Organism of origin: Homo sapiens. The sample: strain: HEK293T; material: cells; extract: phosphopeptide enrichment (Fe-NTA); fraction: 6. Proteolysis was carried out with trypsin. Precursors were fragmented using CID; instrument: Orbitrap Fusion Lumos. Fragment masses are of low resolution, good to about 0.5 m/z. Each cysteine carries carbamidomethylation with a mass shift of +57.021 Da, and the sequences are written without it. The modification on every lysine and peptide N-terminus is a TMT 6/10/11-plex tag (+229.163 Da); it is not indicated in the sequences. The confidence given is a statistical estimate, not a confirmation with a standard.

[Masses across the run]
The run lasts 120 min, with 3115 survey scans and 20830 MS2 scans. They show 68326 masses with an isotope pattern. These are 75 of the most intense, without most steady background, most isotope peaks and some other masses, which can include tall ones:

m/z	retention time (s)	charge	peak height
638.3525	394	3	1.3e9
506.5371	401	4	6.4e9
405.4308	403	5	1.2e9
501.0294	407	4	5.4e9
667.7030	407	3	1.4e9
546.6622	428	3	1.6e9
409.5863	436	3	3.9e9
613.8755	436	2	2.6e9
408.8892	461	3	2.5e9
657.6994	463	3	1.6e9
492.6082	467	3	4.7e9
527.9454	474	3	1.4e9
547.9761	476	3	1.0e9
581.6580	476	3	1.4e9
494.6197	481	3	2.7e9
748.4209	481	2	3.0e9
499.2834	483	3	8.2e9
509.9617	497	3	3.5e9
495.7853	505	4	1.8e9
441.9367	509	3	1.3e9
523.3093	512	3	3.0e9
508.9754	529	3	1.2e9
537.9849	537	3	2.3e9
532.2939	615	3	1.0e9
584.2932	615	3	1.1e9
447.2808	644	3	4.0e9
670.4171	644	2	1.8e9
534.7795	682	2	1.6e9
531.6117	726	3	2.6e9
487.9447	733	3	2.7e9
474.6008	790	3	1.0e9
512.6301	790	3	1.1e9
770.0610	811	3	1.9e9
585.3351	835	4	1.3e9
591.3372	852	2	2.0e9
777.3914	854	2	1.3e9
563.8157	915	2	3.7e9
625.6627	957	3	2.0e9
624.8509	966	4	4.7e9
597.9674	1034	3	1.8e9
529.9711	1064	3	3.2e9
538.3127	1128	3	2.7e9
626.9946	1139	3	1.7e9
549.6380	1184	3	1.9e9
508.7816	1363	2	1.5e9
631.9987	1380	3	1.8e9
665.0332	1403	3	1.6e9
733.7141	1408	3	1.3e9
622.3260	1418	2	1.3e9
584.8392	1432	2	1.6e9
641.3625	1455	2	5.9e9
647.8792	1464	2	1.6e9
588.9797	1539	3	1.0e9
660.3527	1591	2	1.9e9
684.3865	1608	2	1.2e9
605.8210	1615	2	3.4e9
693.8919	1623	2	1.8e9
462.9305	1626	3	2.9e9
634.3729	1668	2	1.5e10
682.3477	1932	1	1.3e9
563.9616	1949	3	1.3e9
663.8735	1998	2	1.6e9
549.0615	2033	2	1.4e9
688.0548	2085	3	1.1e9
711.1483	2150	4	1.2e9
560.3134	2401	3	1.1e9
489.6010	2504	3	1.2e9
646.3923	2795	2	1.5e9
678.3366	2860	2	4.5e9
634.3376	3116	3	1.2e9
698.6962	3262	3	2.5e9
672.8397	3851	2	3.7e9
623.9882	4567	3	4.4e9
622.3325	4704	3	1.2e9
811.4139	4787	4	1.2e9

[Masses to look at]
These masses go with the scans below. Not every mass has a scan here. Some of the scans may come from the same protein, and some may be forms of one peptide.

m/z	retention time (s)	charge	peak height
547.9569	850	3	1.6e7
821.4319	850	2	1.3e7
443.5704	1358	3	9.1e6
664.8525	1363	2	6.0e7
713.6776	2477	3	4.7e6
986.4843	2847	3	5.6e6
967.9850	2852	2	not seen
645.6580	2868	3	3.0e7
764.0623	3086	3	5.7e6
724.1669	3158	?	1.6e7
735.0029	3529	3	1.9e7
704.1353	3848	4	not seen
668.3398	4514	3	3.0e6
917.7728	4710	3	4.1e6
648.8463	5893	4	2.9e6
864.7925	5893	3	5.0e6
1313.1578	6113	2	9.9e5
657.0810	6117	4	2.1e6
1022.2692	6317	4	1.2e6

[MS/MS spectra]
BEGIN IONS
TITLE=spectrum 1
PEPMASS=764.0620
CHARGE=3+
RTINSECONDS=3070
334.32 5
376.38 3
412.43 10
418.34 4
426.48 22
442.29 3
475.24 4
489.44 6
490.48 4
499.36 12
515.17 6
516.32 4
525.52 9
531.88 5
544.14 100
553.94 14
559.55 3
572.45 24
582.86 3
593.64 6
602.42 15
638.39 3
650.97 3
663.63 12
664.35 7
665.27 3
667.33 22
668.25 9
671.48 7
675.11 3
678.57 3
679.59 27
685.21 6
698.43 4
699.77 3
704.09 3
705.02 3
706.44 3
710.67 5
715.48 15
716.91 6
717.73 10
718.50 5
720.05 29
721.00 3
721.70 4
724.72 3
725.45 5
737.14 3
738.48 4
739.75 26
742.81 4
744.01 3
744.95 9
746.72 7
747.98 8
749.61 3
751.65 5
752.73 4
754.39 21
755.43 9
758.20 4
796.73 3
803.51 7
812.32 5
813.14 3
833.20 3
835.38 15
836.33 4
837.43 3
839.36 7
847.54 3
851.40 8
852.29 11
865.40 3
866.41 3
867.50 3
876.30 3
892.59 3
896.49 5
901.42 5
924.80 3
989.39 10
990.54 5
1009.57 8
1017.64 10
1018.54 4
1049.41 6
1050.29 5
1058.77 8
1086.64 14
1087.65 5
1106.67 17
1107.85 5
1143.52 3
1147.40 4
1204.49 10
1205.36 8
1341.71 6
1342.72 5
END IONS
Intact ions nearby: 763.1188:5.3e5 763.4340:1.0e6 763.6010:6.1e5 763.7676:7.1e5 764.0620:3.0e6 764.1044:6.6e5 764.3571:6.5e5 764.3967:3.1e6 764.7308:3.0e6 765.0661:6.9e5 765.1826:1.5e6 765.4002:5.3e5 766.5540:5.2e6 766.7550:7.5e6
Fragment matches: 442.29 = y4, 499.36 = y5, 667.33 = y7, 738.48 = y8, 835.38 = y9, 989.39 = y11, 1086.64 = y12, 544.14 = y12++, 1143.52 = y13, 1341.71 = y15, 720.05 = y16++, 475.24 = b3, 685.21 = b5, 852.29 = b6, 1147.40 = b9, 1204.49 = b10, 1106.67 = b10-H3PO4, 602.42 = b11-H3PO4++, 679.59 = b13-H3PO4++, 572.45 = y13++ or b4, 754.39 = b6-H3PO4 or y17-H3PO4++, 668.25 = y7 M+1, 836.33 = y9 M+1, 990.54 = y11 M+1, 1087.65 = y12 M+1, 1107.85 = b10-H3PO4 M+1, 1205.36 = b10 M+1, 1342.72 = y15 M+1
Interpretation: TSGPLS(+79.97)PPTGPPGPAPAGPAVR (firm)
From: Tuberin (TSC2, P49815)

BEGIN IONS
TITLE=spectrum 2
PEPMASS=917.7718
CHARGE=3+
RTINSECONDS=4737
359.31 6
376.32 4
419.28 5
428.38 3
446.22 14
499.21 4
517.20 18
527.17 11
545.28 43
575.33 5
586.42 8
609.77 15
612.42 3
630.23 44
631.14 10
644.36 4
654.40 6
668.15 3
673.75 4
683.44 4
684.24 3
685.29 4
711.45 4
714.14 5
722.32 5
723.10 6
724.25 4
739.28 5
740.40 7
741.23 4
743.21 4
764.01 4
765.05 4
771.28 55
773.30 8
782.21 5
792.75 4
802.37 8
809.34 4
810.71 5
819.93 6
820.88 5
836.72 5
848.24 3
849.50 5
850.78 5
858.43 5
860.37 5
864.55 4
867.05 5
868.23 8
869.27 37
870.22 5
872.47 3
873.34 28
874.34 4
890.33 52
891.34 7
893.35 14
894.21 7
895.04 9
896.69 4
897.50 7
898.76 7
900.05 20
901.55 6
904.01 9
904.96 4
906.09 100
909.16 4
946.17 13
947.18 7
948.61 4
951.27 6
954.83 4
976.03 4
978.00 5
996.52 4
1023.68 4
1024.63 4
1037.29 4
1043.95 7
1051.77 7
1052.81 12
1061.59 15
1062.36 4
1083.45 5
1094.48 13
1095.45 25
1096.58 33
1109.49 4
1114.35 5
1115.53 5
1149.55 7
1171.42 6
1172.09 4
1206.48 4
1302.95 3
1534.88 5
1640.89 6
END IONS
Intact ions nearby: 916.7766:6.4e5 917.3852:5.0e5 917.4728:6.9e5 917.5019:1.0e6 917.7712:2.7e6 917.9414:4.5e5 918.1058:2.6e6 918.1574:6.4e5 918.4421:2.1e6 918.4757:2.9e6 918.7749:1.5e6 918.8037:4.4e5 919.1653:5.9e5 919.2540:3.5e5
Fragment matches: 419.28 = y3, 946.17 = y8, 1114.35 = y10, 1171.42 = y11, 773.30 = y15++, 858.43 = y17++, 1061.59 = y21++, 517.20 = b3, 630.23 = b4, 1149.55 = b9, 868.23 = b16++, 848.24 = y8-H3PO4, 809.34 = y17-H3PO4++, 499.21 = b3-H2O, 893.35 = a7, 586.42 = y11++ or y4, 1052.81 = y21-NH3++ or y21-H2O++, 631.14 = b4 M+1, 947.18 = y8 M+1
Interpretation: TVSLPPPDLGTGTDGPAGSDTS(+79.97)PFR (good); else TVSLPPPDLGTGTDGPAGS(+79.97)DTSPFR (speculative)
From: tRNA (adenine(58)-N(1))-methyltransferase catalytic subunit TRMT61A (TRMT61A, Q96FX7)

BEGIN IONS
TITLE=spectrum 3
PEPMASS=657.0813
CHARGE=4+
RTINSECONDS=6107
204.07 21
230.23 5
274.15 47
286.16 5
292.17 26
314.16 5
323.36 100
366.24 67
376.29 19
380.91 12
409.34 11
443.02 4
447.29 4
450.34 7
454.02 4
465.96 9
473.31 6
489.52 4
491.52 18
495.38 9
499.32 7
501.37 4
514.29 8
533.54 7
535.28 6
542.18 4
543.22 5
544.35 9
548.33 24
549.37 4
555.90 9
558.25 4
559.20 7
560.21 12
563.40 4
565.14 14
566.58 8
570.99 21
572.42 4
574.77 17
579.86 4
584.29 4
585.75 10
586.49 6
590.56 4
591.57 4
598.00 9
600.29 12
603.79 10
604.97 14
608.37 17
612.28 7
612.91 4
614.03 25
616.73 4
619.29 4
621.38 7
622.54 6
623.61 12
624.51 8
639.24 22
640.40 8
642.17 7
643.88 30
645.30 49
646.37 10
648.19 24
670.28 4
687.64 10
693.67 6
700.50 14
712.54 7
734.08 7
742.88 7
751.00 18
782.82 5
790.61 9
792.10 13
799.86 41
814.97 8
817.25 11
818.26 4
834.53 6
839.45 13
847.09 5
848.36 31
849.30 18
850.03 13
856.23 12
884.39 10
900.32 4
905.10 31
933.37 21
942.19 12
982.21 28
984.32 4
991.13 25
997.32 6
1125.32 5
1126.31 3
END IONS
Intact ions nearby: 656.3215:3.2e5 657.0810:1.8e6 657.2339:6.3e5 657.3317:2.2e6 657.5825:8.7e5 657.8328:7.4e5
Fragment matches: 376.29 = y1, 491.52 = y2, 548.33 = y3, 645.30 = y4, 323.36 = y4++, 380.91 = y5++, 817.25 = y6, 409.34 = y6++, 643.88 = y10++, 700.50 = y11++, 751.00 = y12++, 814.97 = y13++, 884.39 = b6, 997.32 = b7, 792.10 = b12++, 848.36 = b13++, 905.10 = b14++, 933.37 = b15++, 991.13 = b16++, 560.21 = b4-H3PO4, 621.38 = b10-H3PO4++, 799.86 = b13-H3PO4++, 839.45 = b13-H2O++, 942.19 = b16-H3PO4++, 982.21 = b16-H2O++, 543.22 = a3, 549.37 = y3 M+1, 646.37 = y4 M+1, 818.26 = y6 M+1
Interpretation: SS(+79.97)SSPELQTLQDILGDPGDK (speculative); else SSSS(+79.97)PELQTLQDILGDPGDK (speculative); else SSS(+79.97)SPELQTLQDILGDPGDK (speculative); else S(+79.97)SSSPELQTLQDILGDPGDK (speculative)
From: Tuberin (TSC2, P49815)

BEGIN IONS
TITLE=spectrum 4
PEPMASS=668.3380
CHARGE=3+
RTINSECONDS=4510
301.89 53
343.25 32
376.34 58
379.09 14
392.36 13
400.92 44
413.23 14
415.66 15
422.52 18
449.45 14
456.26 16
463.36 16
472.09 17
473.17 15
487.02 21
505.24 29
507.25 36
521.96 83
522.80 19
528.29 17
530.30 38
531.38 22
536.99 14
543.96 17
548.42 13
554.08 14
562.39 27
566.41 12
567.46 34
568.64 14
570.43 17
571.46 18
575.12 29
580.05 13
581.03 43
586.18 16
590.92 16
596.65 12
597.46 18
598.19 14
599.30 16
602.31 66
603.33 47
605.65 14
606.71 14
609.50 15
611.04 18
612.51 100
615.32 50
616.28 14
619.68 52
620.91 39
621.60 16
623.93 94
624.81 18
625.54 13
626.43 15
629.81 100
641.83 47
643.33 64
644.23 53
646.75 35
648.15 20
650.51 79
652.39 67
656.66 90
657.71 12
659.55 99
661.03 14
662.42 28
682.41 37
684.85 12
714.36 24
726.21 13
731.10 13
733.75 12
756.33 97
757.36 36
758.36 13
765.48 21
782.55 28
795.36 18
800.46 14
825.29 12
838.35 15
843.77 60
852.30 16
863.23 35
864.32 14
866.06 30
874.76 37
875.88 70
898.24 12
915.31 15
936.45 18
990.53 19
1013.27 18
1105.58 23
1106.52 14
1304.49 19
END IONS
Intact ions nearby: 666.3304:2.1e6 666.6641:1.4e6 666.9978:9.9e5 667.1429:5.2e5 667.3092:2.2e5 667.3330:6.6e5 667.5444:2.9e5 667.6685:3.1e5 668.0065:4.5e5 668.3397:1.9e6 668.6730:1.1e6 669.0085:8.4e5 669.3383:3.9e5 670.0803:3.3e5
Fragment matches: 376.34 = y1, 505.24 = y2, 602.31 = y3, 301.89 = y3++, 392.36 = y4++, 898.24 = y5, 1013.27 = y6, 507.25 = y6++, 581.03 = y7++, 843.77 = y12++, 530.30 = b3, 643.33 = b4, 756.33 = b5, 422.52 = b6++, 990.53 = b7, 1105.58 = b8, 611.04 = b9++, 800.46 = y5-H3PO4, 652.39 = b10-H3PO4++, 413.23 = b2-H2O or b6-H2O++, 765.48 = b12-H3PO4++ or y4-H2O, 662.42 = precursor-H2O+++, 757.36 = b5 M+1, 1106.52 = b8 M+1
Interpretation: SNVLLSFDDT(+79.97)PEK (firm)
From: Tuberin (TSC2, P49815)

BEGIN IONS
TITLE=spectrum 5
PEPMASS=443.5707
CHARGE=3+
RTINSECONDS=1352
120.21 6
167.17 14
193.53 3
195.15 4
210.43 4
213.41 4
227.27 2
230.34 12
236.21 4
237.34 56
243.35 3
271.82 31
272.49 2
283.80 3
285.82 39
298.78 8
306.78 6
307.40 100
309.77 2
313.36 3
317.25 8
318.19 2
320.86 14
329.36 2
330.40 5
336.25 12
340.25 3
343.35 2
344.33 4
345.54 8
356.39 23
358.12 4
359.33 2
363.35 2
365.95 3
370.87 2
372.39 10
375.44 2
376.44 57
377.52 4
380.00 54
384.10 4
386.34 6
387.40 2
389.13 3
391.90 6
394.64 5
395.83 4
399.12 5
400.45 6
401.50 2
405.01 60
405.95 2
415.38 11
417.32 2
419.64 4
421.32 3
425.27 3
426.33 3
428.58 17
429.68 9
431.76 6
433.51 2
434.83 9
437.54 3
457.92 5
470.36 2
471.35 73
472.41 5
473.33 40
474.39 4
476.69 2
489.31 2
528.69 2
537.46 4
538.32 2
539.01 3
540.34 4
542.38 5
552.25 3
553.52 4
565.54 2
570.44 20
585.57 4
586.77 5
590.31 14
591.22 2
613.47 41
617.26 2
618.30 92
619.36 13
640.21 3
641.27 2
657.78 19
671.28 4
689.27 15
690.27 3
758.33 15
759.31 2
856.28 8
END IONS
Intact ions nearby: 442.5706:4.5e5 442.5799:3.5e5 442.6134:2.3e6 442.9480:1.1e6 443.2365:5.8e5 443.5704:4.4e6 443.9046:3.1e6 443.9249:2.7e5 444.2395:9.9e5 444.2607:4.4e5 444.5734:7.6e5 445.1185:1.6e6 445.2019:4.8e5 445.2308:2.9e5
Fragment matches: 376.44 = y1, 473.33 = y2, 237.34 = y2++, 320.86 = y3++, 356.39 = y4++, 317.25 = b1, 471.35 = b3, 618.30 = b4, 689.27 = b5, 542.38 = y3-H3PO4, 271.82 = y3-H3PO4++, 307.40 = y4-H3PO4++, 336.25 = b5-H2O++, 758.33 = b6-H3PO4, 380.00 = b6-H3PO4++, 428.58 = b7-H3PO4++ or b6++, 120.21 = immonium F, 377.52 = y1 M+1, 472.41 = b3 M+1, 474.39 = y2 M+1, 619.36 = b4 M+1, 690.27 = b5 M+1, 759.31 = b6-H3PO4 M+1
Interpretation: SPGFAS(+79.97)PK (firm)
From: Nuclear pore complex protein Nup153 (NUP153, P49790)

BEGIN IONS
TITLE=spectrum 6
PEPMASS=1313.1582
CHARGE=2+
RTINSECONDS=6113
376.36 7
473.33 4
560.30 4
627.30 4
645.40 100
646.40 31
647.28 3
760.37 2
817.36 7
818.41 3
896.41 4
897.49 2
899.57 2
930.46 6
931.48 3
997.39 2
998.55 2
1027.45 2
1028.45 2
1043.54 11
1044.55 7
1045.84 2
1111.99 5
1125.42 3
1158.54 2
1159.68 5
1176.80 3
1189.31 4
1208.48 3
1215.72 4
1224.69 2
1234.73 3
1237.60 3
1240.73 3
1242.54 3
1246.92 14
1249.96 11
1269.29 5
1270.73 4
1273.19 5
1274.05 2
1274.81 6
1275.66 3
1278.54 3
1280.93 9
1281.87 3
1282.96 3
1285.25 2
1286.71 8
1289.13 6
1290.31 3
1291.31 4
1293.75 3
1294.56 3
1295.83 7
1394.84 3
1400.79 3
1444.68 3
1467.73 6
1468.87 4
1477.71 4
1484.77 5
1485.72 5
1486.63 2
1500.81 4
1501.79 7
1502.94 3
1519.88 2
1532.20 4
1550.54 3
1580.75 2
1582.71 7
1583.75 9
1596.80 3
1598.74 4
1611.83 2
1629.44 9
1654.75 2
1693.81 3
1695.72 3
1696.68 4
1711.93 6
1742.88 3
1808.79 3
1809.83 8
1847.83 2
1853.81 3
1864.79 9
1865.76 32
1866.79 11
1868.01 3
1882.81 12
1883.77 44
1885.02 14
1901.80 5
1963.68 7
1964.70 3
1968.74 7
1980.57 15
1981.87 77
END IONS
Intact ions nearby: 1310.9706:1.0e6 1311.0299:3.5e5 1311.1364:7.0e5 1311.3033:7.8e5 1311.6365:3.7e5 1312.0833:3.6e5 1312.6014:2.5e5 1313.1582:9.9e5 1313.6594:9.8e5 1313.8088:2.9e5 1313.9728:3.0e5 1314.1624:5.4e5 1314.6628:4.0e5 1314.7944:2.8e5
Fragment matches: 645.40 = y4, 760.37 = y5, 817.36 = y6, 930.46 = y7, 1043.54 = y8, 1158.54 = y9, 1286.71 = y10, 1500.81 = y12, 997.39 = b7, 1125.42 = b8, 1467.73 = b11, 1582.71 = b12, 1695.72 = b13, 1808.79 = b14, 1865.76 = b15, 1980.57 = b16, 627.30 = y4-H2O, 1611.83 = y13-NH3, 560.30 = b4-H3PO4, 899.57 = b7-H3PO4, 1027.45 = b8-H3PO4, 1208.48 = b9-H2O, 1484.77 = b12-H3PO4, 1847.83 = b15-H2O, 1882.81 = b16-H3PO4, 646.40 = y4 M+1, 818.41 = y6 M+1, 931.48 = y7 M+1, 1044.55 = y8 M+1, 1468.87 = b11 M+1, 1485.72 = b12-H3PO4 M+1, 1866.79 = b15 M+1
Interpretation: SSS(+79.97)SPELQTLQDILGDPGDK (speculative); else SS(+79.97)SSPELQTLQDILGDPGDK (speculative); else SSSS(+79.97)PELQTLQDILGDPGDK (speculative); else S(+79.97)SSSPELQTLQDILGDPGDK (speculative)
From: Tuberin (TSC2, P49815)

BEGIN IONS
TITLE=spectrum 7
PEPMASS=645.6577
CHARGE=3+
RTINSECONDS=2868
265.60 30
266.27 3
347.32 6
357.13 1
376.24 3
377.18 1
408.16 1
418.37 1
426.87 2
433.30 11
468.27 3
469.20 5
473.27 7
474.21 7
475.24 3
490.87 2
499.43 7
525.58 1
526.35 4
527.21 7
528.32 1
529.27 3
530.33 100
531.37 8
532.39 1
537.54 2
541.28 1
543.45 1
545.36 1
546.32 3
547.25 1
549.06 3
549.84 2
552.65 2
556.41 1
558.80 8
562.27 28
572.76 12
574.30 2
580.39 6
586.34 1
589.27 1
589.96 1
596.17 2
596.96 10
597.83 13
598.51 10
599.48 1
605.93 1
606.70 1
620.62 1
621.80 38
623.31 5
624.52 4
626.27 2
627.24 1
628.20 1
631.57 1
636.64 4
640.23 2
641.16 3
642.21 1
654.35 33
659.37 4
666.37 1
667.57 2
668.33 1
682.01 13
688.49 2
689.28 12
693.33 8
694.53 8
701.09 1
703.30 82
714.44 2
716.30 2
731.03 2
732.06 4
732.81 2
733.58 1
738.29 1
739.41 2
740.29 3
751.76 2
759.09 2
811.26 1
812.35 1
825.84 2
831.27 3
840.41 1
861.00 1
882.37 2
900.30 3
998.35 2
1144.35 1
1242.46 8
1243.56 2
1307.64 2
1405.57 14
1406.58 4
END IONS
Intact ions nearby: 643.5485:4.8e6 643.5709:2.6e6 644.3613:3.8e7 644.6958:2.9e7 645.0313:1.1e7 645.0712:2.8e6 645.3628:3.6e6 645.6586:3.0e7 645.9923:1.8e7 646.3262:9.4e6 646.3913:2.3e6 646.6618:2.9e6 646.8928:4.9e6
Fragment matches: 376.24 = y1, 433.30 = y2, 530.33 = y3, 265.60 = y3++, 693.33 = y4, 347.32 = y4++, 469.20 = y6++, 546.32 = b3, 659.37 = b4, 831.27 = b6, 998.35 = b7, 1242.46 = b9, 621.80 = b9++, 1405.57 = b10, 703.30 = b10++, 529.27 = b3-NH3, 490.87 = b7-H2O++, 499.43 = b8-H3PO4++, 572.76 = b9-H3PO4++, 1307.64 = b10-H3PO4, 654.35 = b10-H3PO4++, 377.18 = y1 M+1, 531.37 = y3 M+1, 547.25 = b3 M+1, 1243.56 = b9 M+1, 1406.58 = b10 M+1
Interpretation: TSQLGDS(+79.97)PFYPGK (firm)
From: Nuclear pore complex protein Nup153 (NUP153, P49790)

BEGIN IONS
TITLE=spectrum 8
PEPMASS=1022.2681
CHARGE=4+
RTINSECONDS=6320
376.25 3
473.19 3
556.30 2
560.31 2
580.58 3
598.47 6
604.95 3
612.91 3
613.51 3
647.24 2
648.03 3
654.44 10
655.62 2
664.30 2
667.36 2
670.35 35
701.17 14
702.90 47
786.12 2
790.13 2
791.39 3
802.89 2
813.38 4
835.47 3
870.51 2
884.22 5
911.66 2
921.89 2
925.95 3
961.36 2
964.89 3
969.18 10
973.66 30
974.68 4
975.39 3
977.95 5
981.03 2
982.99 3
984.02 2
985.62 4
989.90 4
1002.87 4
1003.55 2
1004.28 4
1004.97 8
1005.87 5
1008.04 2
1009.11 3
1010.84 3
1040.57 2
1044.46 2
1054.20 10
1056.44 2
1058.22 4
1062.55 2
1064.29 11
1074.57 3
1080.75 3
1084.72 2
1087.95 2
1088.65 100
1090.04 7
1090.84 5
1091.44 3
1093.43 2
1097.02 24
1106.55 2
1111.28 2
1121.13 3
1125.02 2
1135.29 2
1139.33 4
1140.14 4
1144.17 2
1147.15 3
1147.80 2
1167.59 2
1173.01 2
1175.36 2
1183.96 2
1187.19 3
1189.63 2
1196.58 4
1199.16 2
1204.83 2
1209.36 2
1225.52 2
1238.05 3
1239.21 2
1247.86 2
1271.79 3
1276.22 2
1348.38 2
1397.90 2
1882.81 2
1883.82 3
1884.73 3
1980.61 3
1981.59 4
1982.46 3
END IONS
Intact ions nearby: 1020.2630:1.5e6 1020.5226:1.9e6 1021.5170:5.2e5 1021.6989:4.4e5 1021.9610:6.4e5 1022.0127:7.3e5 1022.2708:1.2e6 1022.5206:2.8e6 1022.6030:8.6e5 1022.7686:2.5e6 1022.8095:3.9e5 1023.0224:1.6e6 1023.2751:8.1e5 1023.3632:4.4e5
Fragment matches: 701.17 = y4, 702.90 = y15+++, 1147.15 = y18-H3PO4++, 473.19 = b3-H2O, 560.31 = b4-H3PO4, 1348.38 = b22-H3PO4++, 1397.90 = b23-H3PO4++, 670.35 = y15-H3PO4+++ or b10++, 1004.97 = y14++ or y15-H3PO4++
Interpretation: SSSS(+79.97)PELQTLQDILGDPGDKADVGRLS(+79.97)PEVK (tentative); else SS(+79.97)SSPELQTLQDILGDPGDKADVGRLS(+79.97)PEVK (speculative); else SSS(+79.97)SPELQTLQDILGDPGDKADVGRLS(+79.97)PEVK (speculative); else S(+79.97)SSSPELQTLQDILGDPGDKADVGRLS(+79.97)PEVK (speculative)
From: Tuberin (TSC2, P49815)

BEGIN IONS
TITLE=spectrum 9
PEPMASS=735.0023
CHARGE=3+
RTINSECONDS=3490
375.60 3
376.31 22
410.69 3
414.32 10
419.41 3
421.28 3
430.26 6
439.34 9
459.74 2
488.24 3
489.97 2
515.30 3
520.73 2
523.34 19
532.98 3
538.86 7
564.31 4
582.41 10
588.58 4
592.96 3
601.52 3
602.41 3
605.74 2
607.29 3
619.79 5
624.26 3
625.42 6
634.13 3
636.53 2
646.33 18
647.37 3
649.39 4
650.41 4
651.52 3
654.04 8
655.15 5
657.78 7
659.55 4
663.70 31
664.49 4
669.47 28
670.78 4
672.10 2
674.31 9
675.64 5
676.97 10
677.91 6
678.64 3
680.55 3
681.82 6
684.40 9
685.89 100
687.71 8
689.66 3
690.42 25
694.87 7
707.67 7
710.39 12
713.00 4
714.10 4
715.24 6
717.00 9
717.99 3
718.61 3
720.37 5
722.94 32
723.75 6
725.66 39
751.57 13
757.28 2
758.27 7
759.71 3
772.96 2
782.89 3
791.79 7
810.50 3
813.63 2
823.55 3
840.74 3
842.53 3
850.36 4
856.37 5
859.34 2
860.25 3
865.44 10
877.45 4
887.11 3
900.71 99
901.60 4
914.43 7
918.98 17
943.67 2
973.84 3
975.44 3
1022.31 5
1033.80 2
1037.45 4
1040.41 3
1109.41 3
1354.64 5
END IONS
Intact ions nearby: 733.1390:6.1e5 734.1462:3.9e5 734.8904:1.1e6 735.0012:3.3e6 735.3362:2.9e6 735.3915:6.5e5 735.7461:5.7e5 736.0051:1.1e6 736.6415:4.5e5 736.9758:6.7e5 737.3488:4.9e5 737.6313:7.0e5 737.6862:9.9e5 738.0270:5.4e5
Fragment matches: 376.31 = y1, 523.34 = y2, 751.57 = y4, 975.44 = y6, 582.41 = y8++, 674.31 = y10++, 856.37 = b5, 1040.41 = b7, 877.45 = y6-H3PO4, 1354.64 = b11-H3PO4, 439.34 = b2-H2O or y6-H3PO4++, 865.44 = b14-H3PO4++ or y13-NH3++
Interpretation: VQMTS(+79.97)PSSTGS(+79.97)PMFK (fair); else VQMT(+79.97)SPSSTGS(+79.97)PMFK (speculative)
From: Nuclear pore complex protein Nup153 (NUP153, P49790)

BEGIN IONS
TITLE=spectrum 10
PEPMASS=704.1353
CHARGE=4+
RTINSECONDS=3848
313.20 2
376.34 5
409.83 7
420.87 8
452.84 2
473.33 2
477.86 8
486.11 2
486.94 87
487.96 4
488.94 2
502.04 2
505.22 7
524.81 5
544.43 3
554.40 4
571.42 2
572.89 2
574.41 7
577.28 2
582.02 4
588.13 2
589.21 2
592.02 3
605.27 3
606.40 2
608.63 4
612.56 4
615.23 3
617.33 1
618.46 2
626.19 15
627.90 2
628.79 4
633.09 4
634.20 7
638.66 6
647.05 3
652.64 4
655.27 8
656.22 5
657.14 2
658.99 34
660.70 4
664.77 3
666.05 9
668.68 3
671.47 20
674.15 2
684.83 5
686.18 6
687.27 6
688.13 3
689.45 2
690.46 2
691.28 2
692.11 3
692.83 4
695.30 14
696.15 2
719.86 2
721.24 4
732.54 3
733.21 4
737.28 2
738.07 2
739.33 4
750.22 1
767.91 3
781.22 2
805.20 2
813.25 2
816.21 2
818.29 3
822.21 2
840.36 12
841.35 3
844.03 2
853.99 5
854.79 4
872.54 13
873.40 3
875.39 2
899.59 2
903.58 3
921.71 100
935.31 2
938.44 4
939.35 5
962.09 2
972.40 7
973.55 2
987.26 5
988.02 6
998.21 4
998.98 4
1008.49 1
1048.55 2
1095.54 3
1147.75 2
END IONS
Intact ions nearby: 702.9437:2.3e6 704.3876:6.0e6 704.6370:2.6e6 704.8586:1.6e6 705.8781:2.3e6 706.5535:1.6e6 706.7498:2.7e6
Fragment matches: 505.22 = y2, 634.20 = y3, 818.29 = y5, 972.40 = y7, 486.94 = y7++, 658.99 = y14+++, 626.19 = b4, 739.33 = b5, 840.36 = b6, 921.71 = b13++, 872.54 = b13-H3PO4++, 841.35 = b6 M+1, 973.55 = y7 M+1
Interpretation: DPPSITPAVKS(+79.97)PLPGPSEEK (firm)
From: Chromatin assembly factor 1 subunit B (CHAF1B, Q13112)

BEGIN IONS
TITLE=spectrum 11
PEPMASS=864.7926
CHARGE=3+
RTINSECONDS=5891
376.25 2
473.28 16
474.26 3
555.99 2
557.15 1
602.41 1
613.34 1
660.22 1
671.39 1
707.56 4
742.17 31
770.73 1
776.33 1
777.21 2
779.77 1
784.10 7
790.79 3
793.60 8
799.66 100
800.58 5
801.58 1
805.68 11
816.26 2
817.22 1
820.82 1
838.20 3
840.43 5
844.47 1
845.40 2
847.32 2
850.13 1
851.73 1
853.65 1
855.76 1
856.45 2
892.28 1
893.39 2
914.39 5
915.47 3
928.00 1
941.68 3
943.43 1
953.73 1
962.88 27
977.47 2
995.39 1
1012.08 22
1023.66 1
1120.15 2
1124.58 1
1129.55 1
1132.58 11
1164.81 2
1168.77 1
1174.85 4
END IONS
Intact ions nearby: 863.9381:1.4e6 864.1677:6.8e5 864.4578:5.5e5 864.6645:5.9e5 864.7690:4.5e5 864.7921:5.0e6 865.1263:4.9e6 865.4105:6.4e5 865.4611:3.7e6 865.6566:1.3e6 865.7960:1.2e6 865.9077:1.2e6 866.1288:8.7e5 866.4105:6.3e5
Fragment matches: 473.28 = y2, 707.56 = b9++, 941.68 = b13++, 977.47 = b14++, 840.43 = y5-H2O, 914.39 = y7-H3PO4, 742.17 = b10-H3PO4++, 474.26 = y2 M+1
Interpretation: EGSVLDILKS(+79.97)PGFAS(+79.97)PK (firm)
From: Nuclear pore complex protein Nup153 (NUP153, P49790)

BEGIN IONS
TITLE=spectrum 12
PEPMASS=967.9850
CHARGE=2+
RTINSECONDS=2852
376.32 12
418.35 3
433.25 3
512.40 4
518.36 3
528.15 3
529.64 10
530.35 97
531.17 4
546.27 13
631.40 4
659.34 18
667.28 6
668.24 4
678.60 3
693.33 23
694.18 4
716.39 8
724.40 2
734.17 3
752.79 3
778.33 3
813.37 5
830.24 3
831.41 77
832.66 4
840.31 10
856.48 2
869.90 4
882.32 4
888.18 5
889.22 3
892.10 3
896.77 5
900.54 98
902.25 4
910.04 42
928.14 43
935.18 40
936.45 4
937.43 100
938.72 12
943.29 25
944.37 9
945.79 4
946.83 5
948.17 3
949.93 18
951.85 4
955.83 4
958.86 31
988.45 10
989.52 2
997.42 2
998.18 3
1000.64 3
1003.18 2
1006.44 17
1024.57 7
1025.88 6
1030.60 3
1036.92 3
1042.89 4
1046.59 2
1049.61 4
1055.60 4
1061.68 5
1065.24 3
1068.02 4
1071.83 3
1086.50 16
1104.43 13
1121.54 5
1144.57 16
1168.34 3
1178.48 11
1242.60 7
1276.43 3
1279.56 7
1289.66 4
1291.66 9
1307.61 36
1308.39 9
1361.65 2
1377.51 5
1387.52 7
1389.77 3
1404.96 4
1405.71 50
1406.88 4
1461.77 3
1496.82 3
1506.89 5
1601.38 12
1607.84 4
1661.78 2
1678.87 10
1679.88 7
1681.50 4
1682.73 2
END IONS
The same neutral mass as scan 7, in a different charge state and at about the same time. The peaks in common include scan 7's b4, b6, b9, b10, y1, y2, y3 and y4.
Fragment matches: 376.32 = y1, 433.25 = y2, 530.35 = y3, 693.33 = y4, 840.31 = y5, 937.43 = y6, 1104.43 = y7, 1276.43 = y9, 1389.77 = y10, 418.35 = b2, 546.27 = b3, 659.34 = b4, 716.39 = b5, 831.41 = b6, 1242.60 = b9, 1405.71 = b10, 1006.44 = y7-H3PO4, 1086.50 = y7-H2O, 1121.54 = y8-H3PO4, 1178.48 = y9-H3PO4, 1291.66 = y10-H3PO4, 1506.89 = y12-H3PO4, 528.15 = b3-H2O, 813.37 = b6-H2O, 900.54 = b7-H3PO4, 997.42 = b8-H3PO4, 1144.57 = b9-H3PO4, 1307.61 = b10-H3PO4, 1387.52 = b10-H2O, 1461.77 = b12-H3PO4, 518.36 = a3, 631.40 = a4, 958.86 = precursor-H2O++, 531.17 = y3 M+1, 694.18 = y4 M+1, 1406.88 = b10 M+1
Interpretation: TSQLGDS(+79.97)PFYPGK (firm)
From: Nuclear pore complex protein Nup153 (NUP153, P49790)

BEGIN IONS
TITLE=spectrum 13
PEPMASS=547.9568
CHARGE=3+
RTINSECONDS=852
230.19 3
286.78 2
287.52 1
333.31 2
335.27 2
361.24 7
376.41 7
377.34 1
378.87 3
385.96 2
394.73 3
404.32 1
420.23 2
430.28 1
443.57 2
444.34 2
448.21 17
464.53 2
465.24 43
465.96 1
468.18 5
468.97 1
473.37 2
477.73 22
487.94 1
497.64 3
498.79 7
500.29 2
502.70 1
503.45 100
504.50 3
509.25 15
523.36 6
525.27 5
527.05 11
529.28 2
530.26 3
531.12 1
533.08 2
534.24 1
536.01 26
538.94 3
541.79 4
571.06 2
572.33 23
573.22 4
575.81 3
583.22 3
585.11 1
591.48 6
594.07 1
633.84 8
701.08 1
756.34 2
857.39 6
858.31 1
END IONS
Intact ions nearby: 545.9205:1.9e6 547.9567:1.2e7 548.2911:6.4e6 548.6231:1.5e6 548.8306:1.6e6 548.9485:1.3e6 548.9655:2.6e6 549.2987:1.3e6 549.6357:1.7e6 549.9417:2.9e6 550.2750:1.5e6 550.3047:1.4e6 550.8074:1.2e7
Fragment matches: 376.41 = y1, 591.48 = y3, 536.01 = y7++, 444.34 = b2, 572.33 = b3, 378.87 = b5++, 477.73 = b7-H3PO4++ or y2, 377.34 = y1 M+1, 573.22 = b3 M+1
Interpretation: TLQPSS(+79.97)QNTK (good)
From: Chromatin assembly factor 1 subunit B (CHAF1B, Q13112)

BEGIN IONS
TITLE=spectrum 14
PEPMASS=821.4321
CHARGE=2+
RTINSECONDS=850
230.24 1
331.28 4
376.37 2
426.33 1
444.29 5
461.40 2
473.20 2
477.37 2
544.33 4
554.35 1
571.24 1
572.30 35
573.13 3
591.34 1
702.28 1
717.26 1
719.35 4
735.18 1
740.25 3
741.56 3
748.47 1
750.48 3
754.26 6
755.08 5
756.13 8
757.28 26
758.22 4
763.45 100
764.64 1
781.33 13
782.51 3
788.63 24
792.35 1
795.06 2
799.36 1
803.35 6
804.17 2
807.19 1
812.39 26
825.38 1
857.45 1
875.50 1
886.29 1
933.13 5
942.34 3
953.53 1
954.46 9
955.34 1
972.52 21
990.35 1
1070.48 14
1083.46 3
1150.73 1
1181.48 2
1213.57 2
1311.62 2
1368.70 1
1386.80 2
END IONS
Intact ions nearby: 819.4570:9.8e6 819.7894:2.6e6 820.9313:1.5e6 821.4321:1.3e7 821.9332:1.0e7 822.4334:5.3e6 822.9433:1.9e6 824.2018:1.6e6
The same neutral mass as scan 13, at another charge and at about the same time. Recurring here: that scan's b2, b3, y1 and y3.
Fragment matches: 376.37 = y1, 477.37 = y2, 591.34 = y3, 719.35 = y4, 1070.48 = y7, 331.28 = b1, 444.29 = b2, 572.30 = b3, 875.50 = y6-H3PO4, 972.52 = y7-H3PO4, 1213.57 = y9-H3PO4, 825.38 = b6-H3PO4, 953.53 = b7-H3PO4, 544.33 = a3, 812.39 = precursor-H2O++, 573.13 = b3 M+1
Interpretation: TLQPSS(+79.97)QNTK (good)
From: Chromatin assembly factor 1 subunit B (CHAF1B, Q13112)

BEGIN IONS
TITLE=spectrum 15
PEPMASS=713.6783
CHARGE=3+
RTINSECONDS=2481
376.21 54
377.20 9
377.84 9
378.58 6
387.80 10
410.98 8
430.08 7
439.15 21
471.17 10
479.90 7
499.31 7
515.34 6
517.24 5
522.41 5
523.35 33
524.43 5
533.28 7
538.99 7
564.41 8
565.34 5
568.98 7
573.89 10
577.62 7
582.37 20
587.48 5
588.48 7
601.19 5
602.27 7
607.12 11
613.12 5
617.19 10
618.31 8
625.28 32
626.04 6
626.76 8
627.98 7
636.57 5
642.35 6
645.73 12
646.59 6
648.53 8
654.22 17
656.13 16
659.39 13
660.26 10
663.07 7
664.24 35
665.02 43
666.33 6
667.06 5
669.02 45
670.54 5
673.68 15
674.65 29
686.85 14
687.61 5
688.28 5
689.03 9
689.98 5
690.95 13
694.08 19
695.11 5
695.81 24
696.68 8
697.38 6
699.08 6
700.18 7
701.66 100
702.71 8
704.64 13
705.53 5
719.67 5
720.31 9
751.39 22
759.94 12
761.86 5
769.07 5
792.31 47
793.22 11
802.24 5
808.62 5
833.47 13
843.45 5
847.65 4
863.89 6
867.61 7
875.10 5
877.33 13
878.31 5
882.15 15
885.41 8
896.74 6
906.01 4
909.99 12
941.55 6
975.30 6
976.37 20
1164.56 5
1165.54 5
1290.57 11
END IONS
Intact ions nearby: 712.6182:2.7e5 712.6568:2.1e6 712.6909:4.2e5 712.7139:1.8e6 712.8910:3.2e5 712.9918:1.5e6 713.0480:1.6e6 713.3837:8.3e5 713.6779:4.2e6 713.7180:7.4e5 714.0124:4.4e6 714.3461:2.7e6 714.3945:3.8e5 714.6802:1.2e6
Fragment matches: 376.21 = y1, 523.35 = y2, 654.22 = y3, 751.39 = y4, 975.30 = y6, 582.37 = y8++, 674.65 = y10++, 906.01 = y14++, 792.31 = b5, 976.37 = b7, 1164.56 = b9, 877.33 = y6-H3PO4, 533.28 = y8-H3PO4++, 625.28 = y10-H3PO4++, 669.02 = y11-H3PO4++, 688.28 = b4-NH3, 1290.57 = b11-H3PO4, 645.73 = b11-H3PO4++, 439.15 = y6-H3PO4++ or b2-H2O, 573.89 = b9-H2O++ or y8-NH3++, 759.94 = b13-H3PO4++ or y12-NH3++, 833.47 = b14-H3PO4++ or y13-NH3++, 377.20 = y1 M+1, 524.43 = y2 M+1, 793.22 = b5 M+1, 878.31 = y6-H3PO4 M+1, 1165.54 = b9 M+1
Interpretation: VQM(+15.99)TSPSSTGS(+79.97)PMFK (good)
From: Nuclear pore complex protein Nup153 (NUP153, P49790)

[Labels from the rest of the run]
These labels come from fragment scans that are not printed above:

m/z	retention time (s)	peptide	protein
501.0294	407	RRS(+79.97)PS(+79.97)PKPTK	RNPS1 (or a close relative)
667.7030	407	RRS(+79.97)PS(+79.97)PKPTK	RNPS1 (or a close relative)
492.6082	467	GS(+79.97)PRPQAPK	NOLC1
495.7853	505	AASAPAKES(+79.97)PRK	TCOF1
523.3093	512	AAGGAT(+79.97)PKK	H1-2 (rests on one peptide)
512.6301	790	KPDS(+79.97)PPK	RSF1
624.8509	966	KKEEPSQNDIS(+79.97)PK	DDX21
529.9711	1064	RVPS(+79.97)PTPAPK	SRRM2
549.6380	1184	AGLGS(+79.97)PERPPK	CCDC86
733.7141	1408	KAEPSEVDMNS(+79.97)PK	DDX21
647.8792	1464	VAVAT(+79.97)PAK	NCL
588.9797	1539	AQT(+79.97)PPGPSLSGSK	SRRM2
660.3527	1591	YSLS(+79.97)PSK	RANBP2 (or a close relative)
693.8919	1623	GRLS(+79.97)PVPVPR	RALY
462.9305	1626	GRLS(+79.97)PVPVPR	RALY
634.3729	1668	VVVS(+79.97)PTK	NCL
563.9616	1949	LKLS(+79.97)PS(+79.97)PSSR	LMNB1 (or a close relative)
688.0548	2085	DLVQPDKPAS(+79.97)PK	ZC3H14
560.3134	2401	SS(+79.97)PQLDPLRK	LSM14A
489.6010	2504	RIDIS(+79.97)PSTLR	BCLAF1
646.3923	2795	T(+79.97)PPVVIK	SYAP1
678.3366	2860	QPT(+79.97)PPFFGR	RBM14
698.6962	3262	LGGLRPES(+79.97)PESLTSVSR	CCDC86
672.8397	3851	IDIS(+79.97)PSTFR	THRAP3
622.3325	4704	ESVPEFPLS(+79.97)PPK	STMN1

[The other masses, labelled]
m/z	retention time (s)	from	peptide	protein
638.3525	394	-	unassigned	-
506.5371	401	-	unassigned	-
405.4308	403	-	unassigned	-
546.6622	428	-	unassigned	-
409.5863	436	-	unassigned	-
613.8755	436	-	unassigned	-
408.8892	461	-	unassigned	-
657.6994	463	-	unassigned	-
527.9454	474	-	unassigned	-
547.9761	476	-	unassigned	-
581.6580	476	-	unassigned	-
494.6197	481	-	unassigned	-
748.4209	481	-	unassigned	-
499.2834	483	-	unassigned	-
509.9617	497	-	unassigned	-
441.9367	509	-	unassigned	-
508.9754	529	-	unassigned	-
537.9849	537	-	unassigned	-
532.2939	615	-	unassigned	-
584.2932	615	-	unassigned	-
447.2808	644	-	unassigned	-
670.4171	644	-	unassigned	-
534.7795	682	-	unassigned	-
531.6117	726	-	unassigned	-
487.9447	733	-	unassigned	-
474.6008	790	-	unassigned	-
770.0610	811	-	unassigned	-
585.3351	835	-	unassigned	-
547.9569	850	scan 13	TLQPSS(+79.97)QNTK	CHAF1B
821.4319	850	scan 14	TLQPSS(+79.97)QNTK	CHAF1B
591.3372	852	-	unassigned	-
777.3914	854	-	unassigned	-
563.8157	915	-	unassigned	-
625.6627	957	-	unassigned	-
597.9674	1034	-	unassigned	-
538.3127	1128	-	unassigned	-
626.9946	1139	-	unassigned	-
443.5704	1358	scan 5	SPGFAS(+79.97)PK	NUP153
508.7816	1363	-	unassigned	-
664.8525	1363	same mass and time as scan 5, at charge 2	SPGFAS(+79.97)PK	NUP153
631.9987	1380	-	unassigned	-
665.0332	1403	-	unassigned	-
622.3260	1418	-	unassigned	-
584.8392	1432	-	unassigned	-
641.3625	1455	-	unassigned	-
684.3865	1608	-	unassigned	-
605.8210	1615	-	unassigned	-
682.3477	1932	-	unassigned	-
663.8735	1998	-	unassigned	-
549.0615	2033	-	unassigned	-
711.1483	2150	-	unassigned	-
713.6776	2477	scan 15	VQM(+15.99)TSPSSTGS(+79.97)PMFK	NUP153
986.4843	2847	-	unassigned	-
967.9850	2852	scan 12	TSQLGDS(+79.97)PFYPGK	NUP153
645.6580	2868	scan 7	TSQLGDS(+79.97)PFYPGK	NUP153
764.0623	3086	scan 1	TSGPLS(+79.97)PPTGPPGPAPAGPAVR	TSC2
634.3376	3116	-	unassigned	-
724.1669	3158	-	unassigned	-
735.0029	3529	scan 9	VQMTS(+79.97)PSSTGS(+79.97)PMFK (site uncertain)	NUP153
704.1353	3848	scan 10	DPPSITPAVKS(+79.97)PLPGPSEEK	CHAF1B
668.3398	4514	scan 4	SNVLLSFDDT(+79.97)PEK	TSC2
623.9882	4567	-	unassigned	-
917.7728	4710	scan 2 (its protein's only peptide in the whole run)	TVSLPPPDLGTGTDGPAGSDTS(+79.97)PFR (site uncertain)	TRMT61A (rests on one peptide)
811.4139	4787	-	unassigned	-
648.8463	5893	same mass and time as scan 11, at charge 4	EGSVLDILKS(+79.97)PGFAS(+79.97)PK	NUP153
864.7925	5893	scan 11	EGSVLDILKS(+79.97)PGFAS(+79.97)PK	NUP153
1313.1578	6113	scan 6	SSS(+79.97)SPELQTLQDILGDPGDK (site uncertain)	TSC2
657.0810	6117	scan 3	SS(+79.97)SSPELQTLQDILGDPGDK (site uncertain)	TSC2
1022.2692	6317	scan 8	SSSS(+79.97)PELQTLQDILGDPGDKADVGRLS(+79.97)PEVK (site uncertain)	TSC2

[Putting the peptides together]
- Scans 1, 3, 4, 6 and 8: 4 peptides of Tuberin (TSC2, P49815). These scans cover residues 659-680, 918-930 and 1385-1415 of its 1807 residues.
- Scans 5, 7, 9, 11, 12 and 15: 4 peptides of Nuclear pore complex protein Nup153 (NUP153, P49790). These scans cover residues 251-263, 512-526 and 605-621 of its 1475 residues.
- Scans 10, 13 and 14: 2 peptides of Chromatin assembly factor 1 subunit B (CHAF1B, Q13112). These scans cover residues 448-477 of its 559 residues.